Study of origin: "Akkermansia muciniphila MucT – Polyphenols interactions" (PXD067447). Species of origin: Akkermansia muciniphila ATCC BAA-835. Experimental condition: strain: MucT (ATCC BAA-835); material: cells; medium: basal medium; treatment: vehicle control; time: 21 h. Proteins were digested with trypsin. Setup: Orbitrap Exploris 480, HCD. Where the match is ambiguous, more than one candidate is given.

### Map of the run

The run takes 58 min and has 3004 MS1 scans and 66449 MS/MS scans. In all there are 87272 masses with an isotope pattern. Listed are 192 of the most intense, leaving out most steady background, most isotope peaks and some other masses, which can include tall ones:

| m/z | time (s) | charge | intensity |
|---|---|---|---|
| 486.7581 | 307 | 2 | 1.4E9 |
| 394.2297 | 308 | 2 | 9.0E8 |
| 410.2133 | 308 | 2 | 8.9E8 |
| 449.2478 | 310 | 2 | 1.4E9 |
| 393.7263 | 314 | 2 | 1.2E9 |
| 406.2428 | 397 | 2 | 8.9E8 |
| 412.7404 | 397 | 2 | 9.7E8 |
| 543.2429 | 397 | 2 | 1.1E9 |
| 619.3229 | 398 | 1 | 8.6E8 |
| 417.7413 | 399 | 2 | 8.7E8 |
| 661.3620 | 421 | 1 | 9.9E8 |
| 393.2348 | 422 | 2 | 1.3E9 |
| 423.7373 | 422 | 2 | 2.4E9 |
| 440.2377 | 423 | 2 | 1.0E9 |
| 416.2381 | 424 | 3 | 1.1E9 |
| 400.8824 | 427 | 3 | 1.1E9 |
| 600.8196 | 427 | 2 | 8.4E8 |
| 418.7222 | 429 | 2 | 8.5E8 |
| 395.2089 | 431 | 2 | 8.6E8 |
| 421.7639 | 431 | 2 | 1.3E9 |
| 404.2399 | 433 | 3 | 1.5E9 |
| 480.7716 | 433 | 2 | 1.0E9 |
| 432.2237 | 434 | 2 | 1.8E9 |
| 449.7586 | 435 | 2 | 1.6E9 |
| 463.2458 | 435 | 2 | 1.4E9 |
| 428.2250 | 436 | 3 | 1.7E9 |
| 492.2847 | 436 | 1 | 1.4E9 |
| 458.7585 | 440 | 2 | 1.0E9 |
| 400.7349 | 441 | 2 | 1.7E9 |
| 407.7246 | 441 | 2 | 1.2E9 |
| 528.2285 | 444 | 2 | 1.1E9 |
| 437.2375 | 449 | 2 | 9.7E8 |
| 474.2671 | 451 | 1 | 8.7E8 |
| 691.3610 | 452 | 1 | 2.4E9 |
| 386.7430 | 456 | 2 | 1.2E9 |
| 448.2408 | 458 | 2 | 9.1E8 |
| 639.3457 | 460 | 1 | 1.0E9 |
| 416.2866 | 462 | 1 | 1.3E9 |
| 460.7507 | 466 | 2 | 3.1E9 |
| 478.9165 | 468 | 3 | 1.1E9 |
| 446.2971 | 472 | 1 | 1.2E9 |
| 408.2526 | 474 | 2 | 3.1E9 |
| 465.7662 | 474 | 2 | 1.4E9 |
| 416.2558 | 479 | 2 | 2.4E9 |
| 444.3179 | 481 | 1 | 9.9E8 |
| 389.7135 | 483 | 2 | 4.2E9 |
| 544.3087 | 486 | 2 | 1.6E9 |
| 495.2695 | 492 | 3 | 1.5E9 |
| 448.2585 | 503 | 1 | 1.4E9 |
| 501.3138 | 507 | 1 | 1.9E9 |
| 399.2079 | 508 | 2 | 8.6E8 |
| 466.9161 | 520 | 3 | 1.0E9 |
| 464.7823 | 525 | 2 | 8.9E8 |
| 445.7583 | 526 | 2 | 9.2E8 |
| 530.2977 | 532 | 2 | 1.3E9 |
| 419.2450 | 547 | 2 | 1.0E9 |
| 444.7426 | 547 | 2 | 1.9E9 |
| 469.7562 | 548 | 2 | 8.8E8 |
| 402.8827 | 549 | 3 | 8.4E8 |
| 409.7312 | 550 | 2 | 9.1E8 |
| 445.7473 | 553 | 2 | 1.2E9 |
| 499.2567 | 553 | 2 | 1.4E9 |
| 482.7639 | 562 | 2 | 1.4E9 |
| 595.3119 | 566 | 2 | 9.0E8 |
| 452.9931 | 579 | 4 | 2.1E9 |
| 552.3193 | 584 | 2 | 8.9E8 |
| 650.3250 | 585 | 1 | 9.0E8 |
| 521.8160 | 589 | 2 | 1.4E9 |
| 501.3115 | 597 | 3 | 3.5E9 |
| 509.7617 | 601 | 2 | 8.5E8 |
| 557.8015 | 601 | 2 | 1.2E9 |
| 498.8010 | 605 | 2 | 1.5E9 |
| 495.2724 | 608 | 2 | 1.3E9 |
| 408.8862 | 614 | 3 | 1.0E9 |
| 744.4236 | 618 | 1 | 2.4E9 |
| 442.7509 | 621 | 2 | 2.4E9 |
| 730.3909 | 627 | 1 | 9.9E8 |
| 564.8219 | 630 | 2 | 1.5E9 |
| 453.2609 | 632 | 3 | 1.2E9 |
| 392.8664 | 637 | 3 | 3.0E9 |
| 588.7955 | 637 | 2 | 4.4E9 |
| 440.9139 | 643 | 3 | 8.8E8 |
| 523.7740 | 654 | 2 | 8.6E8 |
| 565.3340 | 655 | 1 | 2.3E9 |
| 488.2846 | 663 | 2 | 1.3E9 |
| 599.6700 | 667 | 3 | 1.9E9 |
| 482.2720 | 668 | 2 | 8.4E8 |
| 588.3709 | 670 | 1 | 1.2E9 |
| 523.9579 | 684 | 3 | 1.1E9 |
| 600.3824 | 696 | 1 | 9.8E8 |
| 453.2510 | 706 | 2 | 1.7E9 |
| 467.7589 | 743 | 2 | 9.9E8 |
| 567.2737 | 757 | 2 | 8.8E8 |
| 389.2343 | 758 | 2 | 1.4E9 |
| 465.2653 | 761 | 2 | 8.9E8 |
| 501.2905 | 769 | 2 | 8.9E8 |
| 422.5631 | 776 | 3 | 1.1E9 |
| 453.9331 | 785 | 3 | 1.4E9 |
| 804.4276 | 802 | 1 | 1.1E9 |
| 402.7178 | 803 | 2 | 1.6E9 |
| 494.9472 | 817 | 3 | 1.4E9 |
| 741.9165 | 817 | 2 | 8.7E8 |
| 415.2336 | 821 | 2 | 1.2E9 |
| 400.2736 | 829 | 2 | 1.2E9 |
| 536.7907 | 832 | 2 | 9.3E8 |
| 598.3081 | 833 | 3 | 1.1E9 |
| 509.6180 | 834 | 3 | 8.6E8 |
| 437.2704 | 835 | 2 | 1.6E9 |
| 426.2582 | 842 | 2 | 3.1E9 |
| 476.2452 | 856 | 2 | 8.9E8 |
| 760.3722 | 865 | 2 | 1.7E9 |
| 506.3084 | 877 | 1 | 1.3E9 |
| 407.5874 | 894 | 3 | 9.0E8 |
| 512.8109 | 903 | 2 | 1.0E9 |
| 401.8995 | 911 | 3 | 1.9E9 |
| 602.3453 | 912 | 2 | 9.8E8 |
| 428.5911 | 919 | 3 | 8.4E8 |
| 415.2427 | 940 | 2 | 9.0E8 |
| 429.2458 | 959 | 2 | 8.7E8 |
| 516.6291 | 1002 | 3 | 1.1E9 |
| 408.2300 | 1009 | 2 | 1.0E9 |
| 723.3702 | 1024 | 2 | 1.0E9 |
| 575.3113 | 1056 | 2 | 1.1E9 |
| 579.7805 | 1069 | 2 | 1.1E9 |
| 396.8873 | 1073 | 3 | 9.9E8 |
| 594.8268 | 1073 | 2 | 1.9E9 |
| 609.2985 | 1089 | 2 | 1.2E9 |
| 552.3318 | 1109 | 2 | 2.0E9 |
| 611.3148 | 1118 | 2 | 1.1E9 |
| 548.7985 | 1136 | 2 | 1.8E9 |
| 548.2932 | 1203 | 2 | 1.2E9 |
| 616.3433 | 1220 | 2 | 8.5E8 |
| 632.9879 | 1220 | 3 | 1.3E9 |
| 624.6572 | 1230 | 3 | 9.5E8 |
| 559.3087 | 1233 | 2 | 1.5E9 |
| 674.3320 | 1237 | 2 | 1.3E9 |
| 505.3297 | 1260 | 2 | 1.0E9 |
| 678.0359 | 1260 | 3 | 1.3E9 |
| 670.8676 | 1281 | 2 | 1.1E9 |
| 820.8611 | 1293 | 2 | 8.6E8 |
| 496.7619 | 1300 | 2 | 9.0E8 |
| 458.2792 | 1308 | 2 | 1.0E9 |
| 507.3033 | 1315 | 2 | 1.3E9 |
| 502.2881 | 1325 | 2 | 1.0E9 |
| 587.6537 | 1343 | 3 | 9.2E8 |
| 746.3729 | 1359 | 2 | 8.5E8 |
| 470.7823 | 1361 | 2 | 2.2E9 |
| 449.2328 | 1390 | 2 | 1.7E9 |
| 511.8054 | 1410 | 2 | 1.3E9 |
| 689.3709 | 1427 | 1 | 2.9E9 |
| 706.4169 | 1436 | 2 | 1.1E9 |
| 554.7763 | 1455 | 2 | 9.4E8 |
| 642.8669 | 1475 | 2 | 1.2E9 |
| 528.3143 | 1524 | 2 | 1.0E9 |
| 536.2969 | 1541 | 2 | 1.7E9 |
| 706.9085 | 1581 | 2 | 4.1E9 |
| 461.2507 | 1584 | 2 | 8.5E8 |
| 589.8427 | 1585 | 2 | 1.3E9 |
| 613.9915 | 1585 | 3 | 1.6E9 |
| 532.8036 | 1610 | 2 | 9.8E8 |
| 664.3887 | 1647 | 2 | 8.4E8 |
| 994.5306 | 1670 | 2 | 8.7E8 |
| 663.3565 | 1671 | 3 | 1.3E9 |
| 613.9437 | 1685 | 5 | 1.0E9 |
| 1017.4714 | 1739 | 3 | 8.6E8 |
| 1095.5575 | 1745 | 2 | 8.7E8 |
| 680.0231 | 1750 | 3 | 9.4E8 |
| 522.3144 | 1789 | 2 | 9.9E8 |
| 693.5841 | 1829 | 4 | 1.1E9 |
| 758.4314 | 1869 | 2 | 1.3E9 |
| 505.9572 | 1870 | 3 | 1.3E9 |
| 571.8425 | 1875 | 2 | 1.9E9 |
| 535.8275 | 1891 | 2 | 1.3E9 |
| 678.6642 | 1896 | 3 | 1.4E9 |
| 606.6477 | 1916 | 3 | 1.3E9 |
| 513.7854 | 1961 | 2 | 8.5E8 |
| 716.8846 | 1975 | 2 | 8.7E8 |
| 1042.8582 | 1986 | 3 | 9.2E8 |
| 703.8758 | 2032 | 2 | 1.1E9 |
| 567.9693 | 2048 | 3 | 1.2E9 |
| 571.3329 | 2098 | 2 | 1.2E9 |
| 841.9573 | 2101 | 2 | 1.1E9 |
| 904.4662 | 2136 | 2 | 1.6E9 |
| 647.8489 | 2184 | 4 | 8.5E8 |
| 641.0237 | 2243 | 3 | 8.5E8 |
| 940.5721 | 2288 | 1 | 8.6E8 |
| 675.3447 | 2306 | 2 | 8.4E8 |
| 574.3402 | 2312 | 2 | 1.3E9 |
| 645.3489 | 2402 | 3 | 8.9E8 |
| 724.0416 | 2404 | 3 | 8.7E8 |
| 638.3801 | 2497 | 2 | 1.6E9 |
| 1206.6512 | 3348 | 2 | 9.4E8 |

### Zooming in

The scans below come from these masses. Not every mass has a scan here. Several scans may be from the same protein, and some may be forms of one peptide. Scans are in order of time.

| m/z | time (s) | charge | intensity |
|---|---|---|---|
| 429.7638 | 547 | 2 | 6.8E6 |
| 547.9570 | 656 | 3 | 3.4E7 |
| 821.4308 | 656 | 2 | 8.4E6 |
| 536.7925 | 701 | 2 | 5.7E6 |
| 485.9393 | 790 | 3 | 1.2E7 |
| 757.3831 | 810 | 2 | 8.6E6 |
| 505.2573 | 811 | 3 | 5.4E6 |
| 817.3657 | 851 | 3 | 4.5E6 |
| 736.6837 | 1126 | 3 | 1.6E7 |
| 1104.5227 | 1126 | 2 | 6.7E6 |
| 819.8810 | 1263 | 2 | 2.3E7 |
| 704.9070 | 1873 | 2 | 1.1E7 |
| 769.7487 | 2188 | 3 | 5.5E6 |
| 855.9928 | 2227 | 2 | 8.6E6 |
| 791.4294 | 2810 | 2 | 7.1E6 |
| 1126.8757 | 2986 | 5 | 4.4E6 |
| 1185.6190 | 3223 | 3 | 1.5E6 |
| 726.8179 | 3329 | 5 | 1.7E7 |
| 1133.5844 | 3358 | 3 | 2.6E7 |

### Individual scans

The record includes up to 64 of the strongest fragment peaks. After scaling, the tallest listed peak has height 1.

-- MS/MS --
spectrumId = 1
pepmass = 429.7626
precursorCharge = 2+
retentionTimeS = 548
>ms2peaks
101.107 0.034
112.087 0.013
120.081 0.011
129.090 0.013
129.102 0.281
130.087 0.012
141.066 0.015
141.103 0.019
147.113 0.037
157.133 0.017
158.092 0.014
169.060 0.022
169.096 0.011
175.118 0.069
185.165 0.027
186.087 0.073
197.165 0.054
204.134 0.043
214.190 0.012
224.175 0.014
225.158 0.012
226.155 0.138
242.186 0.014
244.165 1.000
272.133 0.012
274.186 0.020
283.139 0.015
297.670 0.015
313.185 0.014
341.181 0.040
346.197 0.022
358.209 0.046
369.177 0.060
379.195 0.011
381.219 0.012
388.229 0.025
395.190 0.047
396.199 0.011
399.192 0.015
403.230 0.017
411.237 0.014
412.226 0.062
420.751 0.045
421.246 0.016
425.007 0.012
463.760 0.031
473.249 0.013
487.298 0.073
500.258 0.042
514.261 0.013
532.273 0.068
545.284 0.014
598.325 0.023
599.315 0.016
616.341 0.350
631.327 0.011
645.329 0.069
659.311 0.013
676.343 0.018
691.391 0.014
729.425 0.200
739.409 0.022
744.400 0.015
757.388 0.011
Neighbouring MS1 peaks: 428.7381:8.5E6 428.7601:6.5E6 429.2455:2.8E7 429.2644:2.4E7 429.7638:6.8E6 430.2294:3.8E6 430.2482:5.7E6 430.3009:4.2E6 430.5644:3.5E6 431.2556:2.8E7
ID: KAGAKEVR
ID confidence: speculative, 35%
Lower-ranked matches: KLGISPSR isolated at M+1 (speculative, 10%)
More than one sequence is compatible with the scan.
What each peak is, assuming the first:
  175.118 y1
  420.751 p-H2O++
  101.107 a1
  274.186 y2
  403.230 y3
  421.246 p-NH3++
  158.092 y1-NH3
  112.087 Imm-R-NH3

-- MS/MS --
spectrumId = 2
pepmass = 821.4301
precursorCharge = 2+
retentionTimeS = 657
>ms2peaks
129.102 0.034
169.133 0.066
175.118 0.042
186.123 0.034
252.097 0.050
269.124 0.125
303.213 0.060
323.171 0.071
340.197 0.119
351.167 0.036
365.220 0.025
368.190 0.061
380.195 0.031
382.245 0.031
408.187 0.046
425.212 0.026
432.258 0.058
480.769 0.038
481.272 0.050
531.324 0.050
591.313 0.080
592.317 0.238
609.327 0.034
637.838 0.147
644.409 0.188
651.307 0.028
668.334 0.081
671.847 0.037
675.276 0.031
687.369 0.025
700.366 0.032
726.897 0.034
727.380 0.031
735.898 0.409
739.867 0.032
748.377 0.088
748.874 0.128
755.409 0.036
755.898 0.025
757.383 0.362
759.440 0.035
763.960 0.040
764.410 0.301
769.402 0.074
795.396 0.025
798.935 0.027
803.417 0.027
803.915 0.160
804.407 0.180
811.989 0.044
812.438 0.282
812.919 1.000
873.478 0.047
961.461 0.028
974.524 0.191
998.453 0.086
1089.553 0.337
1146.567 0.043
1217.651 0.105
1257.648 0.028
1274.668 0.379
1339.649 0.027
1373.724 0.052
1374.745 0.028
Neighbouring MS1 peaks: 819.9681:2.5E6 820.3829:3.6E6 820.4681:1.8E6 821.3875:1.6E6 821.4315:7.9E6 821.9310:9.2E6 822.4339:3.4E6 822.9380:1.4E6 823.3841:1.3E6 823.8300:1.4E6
ID: NGPVGKDTNDLVERK
ID confidence: firm, 99%
Lower-ranked matches: none
What each peak is:
  812.919 p-NH3++
  735.898 y13++
  1274.668 y11
  1089.553 y9
  764.410 y14++
  974.524 y8
  644.409 y5
  637.838 y11++
  748.874 b14++ 13C
  269.124 b3
  340.197 a4
  1217.651 y10
  748.377 b14++
  998.453 b10
  668.334 b7
  368.190 b4
  303.213 y2
  432.258 y3
  531.324 y4
  252.097 b3-NH3
  873.478 y7
  408.187 b5-NH3
  755.409 y14-H2O++
  351.167 b4-NH3
  759.440 y6
  609.327 y10++
  726.897 y13-H2O++
  129.102 y1-H2O
  186.123 int GK
  739.867 b14-NH3++
  727.380 y13-NH3++
  382.245 int PVGK
  651.307 b7-NH3
  1257.648 y11-NH3
  1339.649 b13
  425.212 b5
  687.369 y12++
  755.898 y14-NH3++

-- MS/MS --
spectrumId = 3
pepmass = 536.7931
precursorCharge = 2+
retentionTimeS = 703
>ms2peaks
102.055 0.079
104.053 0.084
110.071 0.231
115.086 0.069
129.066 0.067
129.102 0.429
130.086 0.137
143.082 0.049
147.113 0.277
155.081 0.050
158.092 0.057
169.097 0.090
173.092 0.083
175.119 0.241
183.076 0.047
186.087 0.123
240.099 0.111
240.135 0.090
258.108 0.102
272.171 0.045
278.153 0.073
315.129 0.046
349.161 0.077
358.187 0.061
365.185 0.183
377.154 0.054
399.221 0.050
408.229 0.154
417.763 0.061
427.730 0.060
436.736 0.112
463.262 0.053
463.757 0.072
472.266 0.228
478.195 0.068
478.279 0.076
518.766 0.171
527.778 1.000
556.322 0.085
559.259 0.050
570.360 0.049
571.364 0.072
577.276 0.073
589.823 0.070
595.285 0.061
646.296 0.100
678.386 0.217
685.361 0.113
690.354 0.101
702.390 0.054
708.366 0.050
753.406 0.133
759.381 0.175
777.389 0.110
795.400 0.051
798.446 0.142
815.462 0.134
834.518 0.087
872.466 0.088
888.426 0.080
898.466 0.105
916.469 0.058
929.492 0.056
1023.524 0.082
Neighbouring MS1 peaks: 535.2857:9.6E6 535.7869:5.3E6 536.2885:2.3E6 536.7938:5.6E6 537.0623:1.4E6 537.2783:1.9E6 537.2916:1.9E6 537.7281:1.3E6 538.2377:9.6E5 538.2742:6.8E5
ID: EQLEEIRR
ID confidence: firm, 98%
Lower-ranked matches: none
What each peak is:
  527.778 p-H2O++
  175.119 y1
  472.266 y7++
  798.446 y6-NH3
  815.462 y6
  685.361 y5-NH3
  240.099 b2-H2O
  898.466 b7
  258.108 b2
  556.322 y4-NH3
  102.055 a1
  463.757 y7-NH3++
  158.092 y1-NH3
  702.390 y5
  463.262 y7-H2O++
Probably co-isolated: EAGHTVISMK, 2+, precursor 536.77. Ions: y1 147.113, y2 278.153, y3 365.185, b6 595.285, y6 678.386, b7 708.366, b8 795.400, y8 872.466

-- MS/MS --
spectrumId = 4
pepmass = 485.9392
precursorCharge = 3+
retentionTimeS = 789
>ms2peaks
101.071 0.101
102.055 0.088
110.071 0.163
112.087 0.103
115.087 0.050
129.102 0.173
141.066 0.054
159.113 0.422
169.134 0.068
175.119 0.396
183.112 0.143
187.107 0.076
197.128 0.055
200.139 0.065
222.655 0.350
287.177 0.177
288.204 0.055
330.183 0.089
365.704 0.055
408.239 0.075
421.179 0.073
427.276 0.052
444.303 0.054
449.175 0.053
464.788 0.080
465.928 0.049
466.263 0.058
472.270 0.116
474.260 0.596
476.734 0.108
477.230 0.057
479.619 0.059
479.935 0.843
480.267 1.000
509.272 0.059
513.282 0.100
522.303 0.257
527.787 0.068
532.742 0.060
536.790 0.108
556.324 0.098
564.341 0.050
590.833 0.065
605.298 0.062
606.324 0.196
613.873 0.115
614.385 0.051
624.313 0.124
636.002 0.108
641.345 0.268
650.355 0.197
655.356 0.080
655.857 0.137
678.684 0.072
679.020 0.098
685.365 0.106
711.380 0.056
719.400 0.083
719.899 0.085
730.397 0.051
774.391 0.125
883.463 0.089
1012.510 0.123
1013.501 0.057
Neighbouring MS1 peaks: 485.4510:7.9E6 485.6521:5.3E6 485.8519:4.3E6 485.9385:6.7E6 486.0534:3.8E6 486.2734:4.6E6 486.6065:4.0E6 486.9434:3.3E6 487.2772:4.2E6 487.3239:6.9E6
ID: QVREQLEEIRR
ID confidence: firm, 99%
Lower-ranked matches: none
What each peak is:
  480.267 p-NH3+++
  479.935 p-H2O+++
  175.119 y1
  222.655 y3++
  606.324 y9-NH3++
  287.177 y4++
  655.857 y10-NH3++
  624.313 b5-NH3
  1012.510 b8
  472.270 y7++
  536.790 y8++
  685.365 y5-NH3
  112.087 Imm-R-NH3
  101.071 a1
  513.282 b4
  556.324 y4-NH3
  883.463 b7
  102.055 Imm-E
  408.239 y6++
  527.787 y8-H2O++
  200.139 a2
  444.303 y3
  427.276 y3-NH3

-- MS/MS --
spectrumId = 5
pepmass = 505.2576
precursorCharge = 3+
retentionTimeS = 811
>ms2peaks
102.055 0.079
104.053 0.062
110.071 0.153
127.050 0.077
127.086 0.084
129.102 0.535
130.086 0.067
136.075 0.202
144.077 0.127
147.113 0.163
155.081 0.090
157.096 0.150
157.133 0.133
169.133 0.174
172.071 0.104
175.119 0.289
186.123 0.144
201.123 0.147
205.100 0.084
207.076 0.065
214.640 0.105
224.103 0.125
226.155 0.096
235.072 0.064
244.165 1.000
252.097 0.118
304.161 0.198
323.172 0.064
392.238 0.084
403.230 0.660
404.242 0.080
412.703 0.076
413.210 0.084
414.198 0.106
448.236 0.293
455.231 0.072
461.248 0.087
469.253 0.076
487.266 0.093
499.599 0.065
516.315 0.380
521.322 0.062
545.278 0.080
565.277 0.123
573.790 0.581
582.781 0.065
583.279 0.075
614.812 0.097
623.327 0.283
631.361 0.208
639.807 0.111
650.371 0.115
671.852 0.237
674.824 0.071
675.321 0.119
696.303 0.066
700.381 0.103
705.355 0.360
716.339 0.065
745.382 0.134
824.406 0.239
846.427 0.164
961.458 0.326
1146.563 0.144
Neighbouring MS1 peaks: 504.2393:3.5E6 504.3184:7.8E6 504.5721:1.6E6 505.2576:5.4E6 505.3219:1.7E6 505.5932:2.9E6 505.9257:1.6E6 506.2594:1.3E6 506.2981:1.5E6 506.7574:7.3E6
Relative to scan 2, the neutral mass is about 128.09 Da lighter. Moved by the same mass: that scan's y2 to 175.119 (y1 here), y3 to 304.161 (y2 here), y4 to 403.230 (y3 here), y5 to 516.315 (y4 here), y7 to 745.382 (y6 here).
ID: NGPVGKDTNDLVER
ID confidence: firm, 99%
Lower-ranked matches: none
What each peak is:
  403.230 y3
  573.790 y10++
  516.315 y4
  961.458 y8
  448.236 y12+++
  175.119 y1
  623.327 y11++
  671.852 y12++
  304.161 y2
  846.427 y7
  1146.563 y10
  745.382 y6
  144.077 a2
  565.277 y10-NH3++
  252.097 b3-NH3
  172.071 b2
  614.812 y11-NH3++
  545.278 y9++
  102.055 Imm-E

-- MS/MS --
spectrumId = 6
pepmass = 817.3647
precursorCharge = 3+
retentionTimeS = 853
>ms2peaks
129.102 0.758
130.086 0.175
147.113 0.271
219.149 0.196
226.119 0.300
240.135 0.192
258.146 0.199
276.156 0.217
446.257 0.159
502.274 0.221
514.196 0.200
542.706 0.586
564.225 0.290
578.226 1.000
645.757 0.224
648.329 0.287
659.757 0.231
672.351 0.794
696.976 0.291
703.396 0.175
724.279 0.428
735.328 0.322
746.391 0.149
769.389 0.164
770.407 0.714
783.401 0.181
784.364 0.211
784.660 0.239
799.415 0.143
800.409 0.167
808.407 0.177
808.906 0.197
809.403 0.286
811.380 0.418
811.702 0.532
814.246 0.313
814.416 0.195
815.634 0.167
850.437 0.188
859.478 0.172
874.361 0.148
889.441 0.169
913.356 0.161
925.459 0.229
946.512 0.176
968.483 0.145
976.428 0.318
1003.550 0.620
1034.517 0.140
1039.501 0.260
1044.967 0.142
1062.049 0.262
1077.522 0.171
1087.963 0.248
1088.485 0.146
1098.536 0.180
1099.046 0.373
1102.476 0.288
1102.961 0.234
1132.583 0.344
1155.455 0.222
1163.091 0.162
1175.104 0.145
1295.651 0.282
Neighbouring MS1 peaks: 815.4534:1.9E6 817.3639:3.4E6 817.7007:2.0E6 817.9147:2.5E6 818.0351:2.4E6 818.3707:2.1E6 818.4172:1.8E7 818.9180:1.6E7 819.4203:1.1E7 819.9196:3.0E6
ID: VFDHCC[Propionamide]HNGAYEGSGVKEAVEK
ID confidence: fair, 70%
Lower-ranked matches: none
What each peak is:
  578.226 b10++
  129.102 y1-H2O
  1003.550 y10
  542.706 b9++
  811.702 p-NH3+++
  724.279 b12++
  1132.583 y11
  976.428 y18++
  696.976 y19+++
  1102.476 y20++
  648.329 y12++
  1295.651 y12
  147.113 y1
  1087.963 b20++
  659.757 b11++
  1155.455 b10
  502.274 y10++
  276.156 y2
  514.196 b8++
  258.146 y2-H2O
  219.149 a2
  946.512 y9
  703.396 y6
  130.086 y1-NH3
  859.478 y8
  769.389 y15++
  913.356 b7
  446.257 y4
  874.361 b16++
  1044.967 y19++

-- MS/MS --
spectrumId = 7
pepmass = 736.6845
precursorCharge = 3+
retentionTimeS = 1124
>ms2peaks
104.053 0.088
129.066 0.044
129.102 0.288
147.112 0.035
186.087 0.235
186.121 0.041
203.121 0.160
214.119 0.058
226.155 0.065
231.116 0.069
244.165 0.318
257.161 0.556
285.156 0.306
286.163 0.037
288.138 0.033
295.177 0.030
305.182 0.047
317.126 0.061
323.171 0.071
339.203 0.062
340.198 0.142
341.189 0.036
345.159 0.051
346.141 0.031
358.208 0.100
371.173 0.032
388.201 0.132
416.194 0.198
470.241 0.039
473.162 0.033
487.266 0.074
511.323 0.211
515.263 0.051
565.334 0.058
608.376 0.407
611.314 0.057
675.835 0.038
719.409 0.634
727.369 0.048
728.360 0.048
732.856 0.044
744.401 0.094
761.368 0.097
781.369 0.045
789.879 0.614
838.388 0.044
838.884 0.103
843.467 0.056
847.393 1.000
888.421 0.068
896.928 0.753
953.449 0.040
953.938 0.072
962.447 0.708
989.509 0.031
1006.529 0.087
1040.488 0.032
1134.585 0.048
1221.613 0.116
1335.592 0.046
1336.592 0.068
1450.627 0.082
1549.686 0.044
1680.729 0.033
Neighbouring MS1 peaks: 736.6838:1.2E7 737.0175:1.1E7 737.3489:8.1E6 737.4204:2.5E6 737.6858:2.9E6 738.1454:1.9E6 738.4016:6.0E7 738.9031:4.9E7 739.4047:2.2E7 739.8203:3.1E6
ID: AGGVMVDGGNESQYVRTENPK
ID confidence: firm, 99%
Lower-ranked matches: none
What each peak is:
  847.393 y15++
  896.928 y16++
  962.447 y17++
  789.879 y14++
  257.161 a4
  244.165 y2
  285.156 b4
  129.102 y1-H2O
  186.087 b3
  416.194 b5
  203.121 int VM-CO
  340.198 y3-H2O
  388.201 a5
  1221.613 y10
  838.884 y15-NH3++
  358.208 y3
  761.368 y13++
  744.401 y6
  104.053 Imm-M
  1006.529 y8
  487.266 a6
  953.938 y17-NH3++
  231.116 int VM
  888.421 y16-NH3++
  226.155 y2-H2O
  214.119 int GGV
  611.314 y10++
  843.467 y7
  345.159 int GGVM
  515.263 b6
  1134.585 y9
  727.369 y6-NH3
  781.369 y14-NH3++
  838.388 y15-H2O++
  129.066 b2
  732.856 y12++
  953.449 y17-H2O++
  675.835 y11++
  147.112 y1
  288.138 int GVM
  1040.488 y19++
  989.509 y8-NH3
  346.141 int MVD

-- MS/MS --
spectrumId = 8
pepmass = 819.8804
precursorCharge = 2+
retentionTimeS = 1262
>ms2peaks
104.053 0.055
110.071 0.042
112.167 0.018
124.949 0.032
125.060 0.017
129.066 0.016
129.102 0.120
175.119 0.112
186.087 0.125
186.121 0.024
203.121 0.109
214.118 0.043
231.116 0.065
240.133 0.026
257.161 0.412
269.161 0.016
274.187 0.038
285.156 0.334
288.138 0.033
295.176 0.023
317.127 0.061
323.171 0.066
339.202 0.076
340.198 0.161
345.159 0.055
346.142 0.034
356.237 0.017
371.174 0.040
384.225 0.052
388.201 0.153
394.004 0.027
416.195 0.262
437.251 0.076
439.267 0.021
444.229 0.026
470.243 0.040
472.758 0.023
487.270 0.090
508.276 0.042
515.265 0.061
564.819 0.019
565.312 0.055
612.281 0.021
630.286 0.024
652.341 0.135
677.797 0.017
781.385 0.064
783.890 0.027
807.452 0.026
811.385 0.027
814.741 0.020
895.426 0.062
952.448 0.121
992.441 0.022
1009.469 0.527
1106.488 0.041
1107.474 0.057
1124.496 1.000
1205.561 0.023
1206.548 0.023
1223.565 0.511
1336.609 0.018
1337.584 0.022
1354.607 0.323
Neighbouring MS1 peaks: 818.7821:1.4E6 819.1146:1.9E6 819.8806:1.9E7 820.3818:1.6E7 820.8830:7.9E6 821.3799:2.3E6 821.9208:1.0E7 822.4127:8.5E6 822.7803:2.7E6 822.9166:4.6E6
Against scan 7, this peptide measures about 569.29 Da lighter. The peaks in common include scan 7's b2, b3, b4, b5 and b6. Moved by the same mass: scan 7's y6 to 175.119 (y1 here), y7 to 274.187 (y2 here), y8 to 437.251 (y3 here), y9 to 565.312 (y4 here), y10 to 652.341 (y5 here).
ID: AGGVMVDGGNESQYVR
ID confidence: firm, 99%
Lower-ranked matches: none
What each peak is:
  1124.496 y10
  1009.469 y9
  1223.565 y11
  257.161 y2-NH3
  285.156 b4
  1354.607 y12
  416.195 b5
  388.201 a5
  652.341 y5
  186.087 b3
  952.448 y8
  175.119 y1
  203.121 int VM-CO
  487.270 a6
  437.251 y3
  231.116 int VM
  781.385 y6
  895.426 y7
  515.265 b6
  1107.474 y10-NH3
  104.053 Imm-M
  565.312 y4
  345.159 int GGVM
  214.118 int GGV
  1106.488 y10-H2O
  274.187 y2
  346.142 int MVD
  288.138 int GVM
  630.286 b7
  1205.561 y11-H2O
  1206.548 y11-NH3
  992.441 y9-NH3
  1337.584 y12-NH3
  612.281 y11++
  129.066 b2

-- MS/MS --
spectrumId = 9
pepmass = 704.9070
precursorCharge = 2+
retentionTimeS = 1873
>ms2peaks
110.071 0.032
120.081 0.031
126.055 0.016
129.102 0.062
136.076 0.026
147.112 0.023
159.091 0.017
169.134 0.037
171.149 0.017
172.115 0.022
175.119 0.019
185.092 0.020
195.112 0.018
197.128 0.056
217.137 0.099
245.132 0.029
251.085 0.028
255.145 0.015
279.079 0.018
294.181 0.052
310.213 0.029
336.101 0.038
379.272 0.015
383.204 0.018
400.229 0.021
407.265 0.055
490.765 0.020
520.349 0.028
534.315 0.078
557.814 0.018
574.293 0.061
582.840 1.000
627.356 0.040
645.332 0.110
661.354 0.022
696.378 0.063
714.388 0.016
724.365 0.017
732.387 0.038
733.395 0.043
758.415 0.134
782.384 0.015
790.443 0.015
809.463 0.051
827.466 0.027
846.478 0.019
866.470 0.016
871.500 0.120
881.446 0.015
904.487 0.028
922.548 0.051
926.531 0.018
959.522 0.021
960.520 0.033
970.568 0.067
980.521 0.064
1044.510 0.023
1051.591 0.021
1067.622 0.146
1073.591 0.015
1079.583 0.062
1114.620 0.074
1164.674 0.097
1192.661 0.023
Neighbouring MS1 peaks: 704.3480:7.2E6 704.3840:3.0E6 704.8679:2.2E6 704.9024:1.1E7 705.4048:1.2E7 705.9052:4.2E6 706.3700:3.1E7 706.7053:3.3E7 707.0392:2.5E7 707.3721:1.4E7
ID: MIPPVILASQSPR
ID confidence: good, 95%
Lower-ranked matches: none
What each peak is:
  582.840 y11++
  1067.622 y10
  758.415 y7
  871.500 y8
  645.332 y6
  217.137 a2
  1164.674 y11
  534.315 y10++
  970.568 y9
  574.293 y5
  197.128 int PV
  407.265 int IPPV
  294.181 int PPV
  922.548 b9
  169.134 int PV-CO
  245.132 b2
  310.213 int PVI
  520.349 int PPVIL
  185.092 int SP
  175.119 y1
  195.112 int PP
  255.145 y2-NH3

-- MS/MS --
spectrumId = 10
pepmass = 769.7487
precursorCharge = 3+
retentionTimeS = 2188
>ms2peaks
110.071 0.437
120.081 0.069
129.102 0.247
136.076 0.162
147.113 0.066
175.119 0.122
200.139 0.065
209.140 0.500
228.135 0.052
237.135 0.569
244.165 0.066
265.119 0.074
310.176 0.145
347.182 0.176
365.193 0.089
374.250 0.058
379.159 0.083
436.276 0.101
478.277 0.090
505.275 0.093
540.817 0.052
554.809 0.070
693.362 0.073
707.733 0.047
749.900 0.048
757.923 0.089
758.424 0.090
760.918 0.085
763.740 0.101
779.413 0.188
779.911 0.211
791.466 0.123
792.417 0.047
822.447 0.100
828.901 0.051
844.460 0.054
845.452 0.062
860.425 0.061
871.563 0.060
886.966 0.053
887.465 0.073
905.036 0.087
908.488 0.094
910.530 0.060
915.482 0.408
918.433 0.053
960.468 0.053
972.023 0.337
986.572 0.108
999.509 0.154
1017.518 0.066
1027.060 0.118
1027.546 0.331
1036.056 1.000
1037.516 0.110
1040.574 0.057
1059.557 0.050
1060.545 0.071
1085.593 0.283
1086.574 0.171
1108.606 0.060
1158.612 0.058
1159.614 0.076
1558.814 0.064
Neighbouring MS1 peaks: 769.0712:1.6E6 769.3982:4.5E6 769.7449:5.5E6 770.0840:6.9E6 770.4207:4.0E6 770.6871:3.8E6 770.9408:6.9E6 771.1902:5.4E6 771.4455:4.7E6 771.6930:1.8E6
ID: HVQLGEEMGLGVADLSRLNIR
ID confidence: firm, 99%
Lower-ranked matches: none
What each peak is:
  1036.056 y19++
  237.135 b2
  209.140 a2
  110.071 Imm-H
  915.482 y17++
  972.023 y18++
  1027.546 y19-NH3++
  1085.593 y20++
  347.182 b3-H2O
  175.119 y1
  986.572 y8
  436.276 y7++
  763.740 p-H2O+++
  822.447 y15++
  758.424 y14++ 13C
  478.277 b4
  365.193 b3
  757.923 y14++
  887.465 y16++ 13C
  200.139 int VQ-CO
  1040.574 y9-NH3
  886.966 y16++
  228.135 int VQ
Probably co-isolated: TYNITGVPAMVVVDADGKELGR, 3+, precursor 769.07. Ions: b2 265.119, b3 379.159, y8 845.452, y9 960.468, y11 1158.612

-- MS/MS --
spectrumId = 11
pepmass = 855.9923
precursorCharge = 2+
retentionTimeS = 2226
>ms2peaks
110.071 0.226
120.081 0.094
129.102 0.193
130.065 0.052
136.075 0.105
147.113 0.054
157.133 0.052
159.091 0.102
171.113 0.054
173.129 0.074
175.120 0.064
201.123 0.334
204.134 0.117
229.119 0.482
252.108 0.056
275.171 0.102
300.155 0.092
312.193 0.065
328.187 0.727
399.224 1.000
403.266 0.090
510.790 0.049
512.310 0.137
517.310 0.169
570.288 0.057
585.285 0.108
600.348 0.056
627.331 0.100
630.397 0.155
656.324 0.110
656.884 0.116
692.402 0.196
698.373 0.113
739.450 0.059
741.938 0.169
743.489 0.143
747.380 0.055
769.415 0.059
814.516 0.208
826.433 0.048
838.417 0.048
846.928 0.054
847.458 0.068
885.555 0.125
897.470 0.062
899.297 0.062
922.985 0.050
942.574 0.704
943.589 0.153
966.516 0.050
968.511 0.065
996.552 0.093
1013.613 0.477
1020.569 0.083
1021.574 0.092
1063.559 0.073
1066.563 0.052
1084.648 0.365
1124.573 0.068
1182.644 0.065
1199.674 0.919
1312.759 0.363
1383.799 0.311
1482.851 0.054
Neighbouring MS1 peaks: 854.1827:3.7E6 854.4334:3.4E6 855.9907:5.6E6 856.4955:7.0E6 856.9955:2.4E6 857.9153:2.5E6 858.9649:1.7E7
ID: DIVAIDAAGAALLNKAGK
ID confidence: firm, 99%
Lower-ranked matches: none
What each peak is:
  399.224 b4
  1199.674 y13
  328.187 b3
  942.574 y10
  229.119 b2
  1013.613 y11
  1084.648 y12
  1312.759 y14
  201.123 a2
  1383.799 y15
  814.516 y8
  692.402 y15++
  129.102 y1-H2O
  517.310 y5
  741.938 y16++
  630.397 y6
  512.310 b5
  885.555 y9
  204.134 y2
  656.884 y14++
  698.373 b7
  275.171 y3
  627.331 b6
  300.155 int AID
  403.266 y4
  1182.644 y13-NH3
  968.511 b11
  897.470 b10
  769.415 b8
  600.348 y13++
  171.113 int VA
  147.113 y1
  826.433 b9

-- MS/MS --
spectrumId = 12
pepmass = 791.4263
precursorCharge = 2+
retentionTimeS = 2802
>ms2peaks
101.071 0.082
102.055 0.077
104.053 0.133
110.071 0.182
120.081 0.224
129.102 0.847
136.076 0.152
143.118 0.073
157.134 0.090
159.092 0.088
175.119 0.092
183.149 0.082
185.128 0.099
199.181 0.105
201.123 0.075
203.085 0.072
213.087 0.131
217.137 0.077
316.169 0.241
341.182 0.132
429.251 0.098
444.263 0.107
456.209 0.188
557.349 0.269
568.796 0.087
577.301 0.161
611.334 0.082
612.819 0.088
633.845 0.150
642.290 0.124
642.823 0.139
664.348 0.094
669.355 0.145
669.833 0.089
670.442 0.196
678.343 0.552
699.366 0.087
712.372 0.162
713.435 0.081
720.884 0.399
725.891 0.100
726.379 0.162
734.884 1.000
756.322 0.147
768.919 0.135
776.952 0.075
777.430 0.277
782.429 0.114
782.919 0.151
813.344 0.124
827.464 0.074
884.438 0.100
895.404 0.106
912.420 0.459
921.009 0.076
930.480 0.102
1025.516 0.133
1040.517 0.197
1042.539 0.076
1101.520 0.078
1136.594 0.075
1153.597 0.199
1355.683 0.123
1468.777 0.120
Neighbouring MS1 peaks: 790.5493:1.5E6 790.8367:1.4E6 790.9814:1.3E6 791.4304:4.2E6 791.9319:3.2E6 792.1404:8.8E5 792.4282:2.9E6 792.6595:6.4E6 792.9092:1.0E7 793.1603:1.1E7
ID: no peptide assigned

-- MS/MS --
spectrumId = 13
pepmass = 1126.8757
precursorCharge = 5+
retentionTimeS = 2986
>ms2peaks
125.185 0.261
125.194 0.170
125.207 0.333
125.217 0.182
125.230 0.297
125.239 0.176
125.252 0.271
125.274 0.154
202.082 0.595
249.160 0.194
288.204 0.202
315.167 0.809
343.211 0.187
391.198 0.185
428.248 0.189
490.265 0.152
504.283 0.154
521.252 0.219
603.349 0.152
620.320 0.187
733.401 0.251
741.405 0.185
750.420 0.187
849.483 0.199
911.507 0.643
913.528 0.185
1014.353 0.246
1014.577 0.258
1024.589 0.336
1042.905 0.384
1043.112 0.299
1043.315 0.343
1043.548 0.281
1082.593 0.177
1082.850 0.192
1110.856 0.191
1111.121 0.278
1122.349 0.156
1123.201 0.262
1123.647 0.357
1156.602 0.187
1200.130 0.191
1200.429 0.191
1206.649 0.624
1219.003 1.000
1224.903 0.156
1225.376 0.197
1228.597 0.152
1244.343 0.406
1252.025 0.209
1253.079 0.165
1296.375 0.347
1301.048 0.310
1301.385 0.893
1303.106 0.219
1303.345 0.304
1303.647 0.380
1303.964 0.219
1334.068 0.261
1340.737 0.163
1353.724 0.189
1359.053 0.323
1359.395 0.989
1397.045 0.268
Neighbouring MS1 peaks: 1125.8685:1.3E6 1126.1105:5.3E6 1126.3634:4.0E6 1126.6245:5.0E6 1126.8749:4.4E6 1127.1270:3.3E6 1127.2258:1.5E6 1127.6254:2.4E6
ID: no peptide assigned

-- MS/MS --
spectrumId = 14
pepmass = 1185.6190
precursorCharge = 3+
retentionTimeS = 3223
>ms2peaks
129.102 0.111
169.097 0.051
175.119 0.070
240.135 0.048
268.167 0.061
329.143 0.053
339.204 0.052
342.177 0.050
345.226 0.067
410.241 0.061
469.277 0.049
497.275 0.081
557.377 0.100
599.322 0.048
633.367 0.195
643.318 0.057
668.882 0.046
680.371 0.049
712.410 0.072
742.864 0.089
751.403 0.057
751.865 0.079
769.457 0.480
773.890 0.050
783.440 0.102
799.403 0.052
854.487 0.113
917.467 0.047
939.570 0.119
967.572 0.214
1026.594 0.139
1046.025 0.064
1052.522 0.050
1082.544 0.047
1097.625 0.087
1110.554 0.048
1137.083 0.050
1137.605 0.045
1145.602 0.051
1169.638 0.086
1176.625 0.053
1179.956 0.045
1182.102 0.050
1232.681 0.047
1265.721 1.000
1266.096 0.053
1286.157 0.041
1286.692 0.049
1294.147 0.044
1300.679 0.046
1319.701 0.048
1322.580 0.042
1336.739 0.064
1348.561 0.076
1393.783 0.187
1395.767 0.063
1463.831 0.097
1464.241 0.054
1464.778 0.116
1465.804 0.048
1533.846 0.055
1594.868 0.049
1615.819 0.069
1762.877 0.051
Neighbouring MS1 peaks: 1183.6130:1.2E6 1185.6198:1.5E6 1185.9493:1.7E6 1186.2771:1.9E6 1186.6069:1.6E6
ID: RTAAAGALAAISDMDSLFAQEAGAPAASGIPDLVAVR
ID confidence: firm, 99%
Lower-ranked matches: none
What each peak is:
  1265.721 y13
  769.457 y7
  967.572 b11
  633.367 y13++
  1393.783 y15
  1026.594 y10
  939.570 y9
  854.487 b10
  783.440 b9
  557.377 y5
  742.864 b16-H2O++
  1097.625 y11
  1169.638 b13
  497.275 int PAASGI
  751.865 b16++
  712.410 b8
  175.119 y1
  1615.819 b17
  345.226 y3
  1046.025 b21++
  1336.739 y14
  268.167 int GIP
  799.403 b17-H2O++
  169.097 int AP
  1762.877 b18
  599.322 b7
  240.135 int APA
  917.467 b19++
  668.882 y14++
  1300.679 b14
  1179.956 p-NH3+++

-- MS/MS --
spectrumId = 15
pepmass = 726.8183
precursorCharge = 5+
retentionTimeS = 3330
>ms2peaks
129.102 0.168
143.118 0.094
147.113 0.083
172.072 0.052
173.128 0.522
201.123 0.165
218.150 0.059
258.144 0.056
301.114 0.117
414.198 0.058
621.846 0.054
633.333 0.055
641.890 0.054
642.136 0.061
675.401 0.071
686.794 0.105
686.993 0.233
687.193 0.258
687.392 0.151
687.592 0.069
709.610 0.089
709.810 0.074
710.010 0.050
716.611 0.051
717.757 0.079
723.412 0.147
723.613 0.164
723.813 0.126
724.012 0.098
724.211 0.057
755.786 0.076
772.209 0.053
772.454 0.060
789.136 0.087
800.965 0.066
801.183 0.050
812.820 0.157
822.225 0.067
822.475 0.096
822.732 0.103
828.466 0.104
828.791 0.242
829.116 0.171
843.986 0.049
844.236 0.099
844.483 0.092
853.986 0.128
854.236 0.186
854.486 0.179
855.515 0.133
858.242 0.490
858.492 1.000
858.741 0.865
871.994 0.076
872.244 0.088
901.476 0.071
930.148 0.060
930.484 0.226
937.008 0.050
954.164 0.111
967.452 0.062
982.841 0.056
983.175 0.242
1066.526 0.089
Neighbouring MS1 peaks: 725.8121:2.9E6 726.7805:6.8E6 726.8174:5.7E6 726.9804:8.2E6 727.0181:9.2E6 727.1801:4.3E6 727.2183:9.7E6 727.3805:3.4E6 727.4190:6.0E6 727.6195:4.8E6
ID: none found

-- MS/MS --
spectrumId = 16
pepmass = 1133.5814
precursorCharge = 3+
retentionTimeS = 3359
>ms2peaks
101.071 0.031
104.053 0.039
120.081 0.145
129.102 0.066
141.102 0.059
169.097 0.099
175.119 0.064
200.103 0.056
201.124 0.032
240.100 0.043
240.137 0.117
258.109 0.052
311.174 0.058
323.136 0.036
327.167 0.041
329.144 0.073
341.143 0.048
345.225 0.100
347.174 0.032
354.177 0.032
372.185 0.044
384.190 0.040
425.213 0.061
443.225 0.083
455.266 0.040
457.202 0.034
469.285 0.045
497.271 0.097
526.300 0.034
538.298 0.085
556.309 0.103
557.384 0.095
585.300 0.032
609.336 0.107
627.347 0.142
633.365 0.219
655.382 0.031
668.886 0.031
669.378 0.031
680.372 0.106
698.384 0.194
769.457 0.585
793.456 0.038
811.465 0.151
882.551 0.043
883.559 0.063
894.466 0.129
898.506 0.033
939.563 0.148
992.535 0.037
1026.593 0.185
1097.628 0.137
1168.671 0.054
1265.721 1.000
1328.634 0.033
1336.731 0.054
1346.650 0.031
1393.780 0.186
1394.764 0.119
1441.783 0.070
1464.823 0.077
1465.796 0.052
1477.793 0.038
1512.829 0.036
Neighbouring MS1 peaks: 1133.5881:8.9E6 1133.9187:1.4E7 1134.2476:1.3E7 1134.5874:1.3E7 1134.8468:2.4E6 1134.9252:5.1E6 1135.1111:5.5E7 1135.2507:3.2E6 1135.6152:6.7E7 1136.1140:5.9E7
Compared with scan 14, the neutral mass is about 156.11 Da lighter. Recurring here: scan 14's y7, y9, y10, y11, y13, y13++, y14++ and y15. Shifted by that mass: scan 14's b8 to 556.309 (b7 here), b10 to 698.384 (b9 here), b11 to 811.465 (b10 here).
ID: TAAAGALAAISDMDSLFAQEAGAPAASGIPDLVAVR
ID confidence: firm, 99%
Lower-ranked matches: none
What each peak is:
  1265.721 y13
  769.457 y7
  633.365 y13++
  698.384 b9
  1393.780 y15
  1026.593 y10
  811.465 b10
  939.563 y9
  120.081 Imm-F
  627.347 b8
  1097.628 y11
  240.137 int APA
  609.336 b8-H2O
  680.372 b9-H2O
  556.309 b7
  345.225 y3
  169.097 int AP
  497.271 int PAASGI
  557.384 y5
  538.298 b7-H2O
  443.225 b6
  1464.823 y16
  329.144 int AQE
  175.119 y1
  425.213 b6-H2O
  141.102 int AP-CO
  311.174 int APAA
  200.103 int AQ
  1168.671 y12
  258.109 int QE
  372.185 b5
  240.100 int QE-H2O
  882.551 y8
  327.167 int PAAS
  384.190 int PAASG
  104.053 Imm-M
  793.456 b10-H2O
  898.506 b11
  347.174 int FAQ
  201.124 int IS
  354.177 b5-H2O
  101.071 Imm-Q
  668.886 y14++
  655.382 y6-NH3

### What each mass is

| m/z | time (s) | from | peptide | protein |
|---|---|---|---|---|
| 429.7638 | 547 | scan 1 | KAGAKEVR (only a guess) | a variant or close relative of Tat (Twin-arginine translocation) pathway signal sequence (A0AAX0WHT1), if the peptide is right |
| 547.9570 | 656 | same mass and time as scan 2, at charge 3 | NGPVGKDTNDLVERK | Tat (Twin-arginine translocation) pathway signal sequence (A0AAX0WHT1) |
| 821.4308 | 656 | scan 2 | NGPVGKDTNDLVERK | Tat (Twin-arginine translocation) pathway signal sequence (A0AAX0WHT1) |
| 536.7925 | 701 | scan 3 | EQLEEIRR | Glycosyl transferase family 2 (B2UQP0) |
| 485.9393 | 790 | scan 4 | QVREQLEEIRR | Glycosyl transferase family 2 (B2UQP0) |
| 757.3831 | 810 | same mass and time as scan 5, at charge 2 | NGPVGKDTNDLVER | Tat (Twin-arginine translocation) pathway signal sequence (A0AAX0WHT1) |
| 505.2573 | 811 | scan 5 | NGPVGKDTNDLVER | Tat (Twin-arginine translocation) pathway signal sequence (A0AAX0WHT1) |
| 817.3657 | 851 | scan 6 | VFDHCC[Propionamide]HNGAYEGSGVKEAVEK (uncertain) | Tat (Twin-arginine translocation) pathway signal sequence (A0AAX0WHT1), if the peptide is right |
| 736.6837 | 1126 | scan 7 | AGGVMVDGGNESQYVRTENPK | Tat (Twin-arginine translocation) pathway signal sequence (A0AAX0WHT1) |
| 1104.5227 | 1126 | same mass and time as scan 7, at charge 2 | AGGVMVDGGNESQYVRTENPK | Tat (Twin-arginine translocation) pathway signal sequence (A0AAX0WHT1) |
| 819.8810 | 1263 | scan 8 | AGGVMVDGGNESQYVR | Tat (Twin-arginine translocation) pathway signal sequence (A0AAX0WHT1) |
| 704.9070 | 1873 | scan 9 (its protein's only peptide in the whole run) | MIPPVILASQSPR | Amuc_0586 (rests on one peptide) |
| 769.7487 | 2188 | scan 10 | HVQLGEEMGLGVADLSRLNIR | Tat (Twin-arginine translocation) pathway signal sequence (A0AAX0WHT1) |
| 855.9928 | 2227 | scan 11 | DIVAIDAAGAALLNKAGK | Tat (Twin-arginine translocation) pathway signal sequence (A0AAX0WHT1) |
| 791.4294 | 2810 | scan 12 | unknown | - |
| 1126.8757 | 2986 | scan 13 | unknown | - |
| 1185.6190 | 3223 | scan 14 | RTAAAGALAAISDMDSLFAQEAGAPAASGIPDLVAVR | Tat (Twin-arginine translocation) pathway signal sequence (A0AAX0WHT1) |
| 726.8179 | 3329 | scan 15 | unknown | - |
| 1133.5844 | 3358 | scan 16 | TAAAGALAAISDMDSLFAQEAGAPAASGIPDLVAVR | Tat (Twin-arginine translocation) pathway signal sequence (A0AAX0WHT1) |

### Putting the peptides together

- Scans 2, 5, 7, 8, 10, 11, 14 and 16: 8 peptides of Tat (Twin-arginine translocation) pathway signal sequence (CXT95_11375, A0AAX0WHT1). These scans cover residues 10-46, 136-156, 238-252, 259-276 and 279-299 of its 304 residues. Scans 1 and 6 may belong here too.
- Scans 3 and 4: 2 peptides of Glycosyl transferase family 2 (Amuc_0943, B2UQP0). These scans cover residues 337-347 of its 351 residues.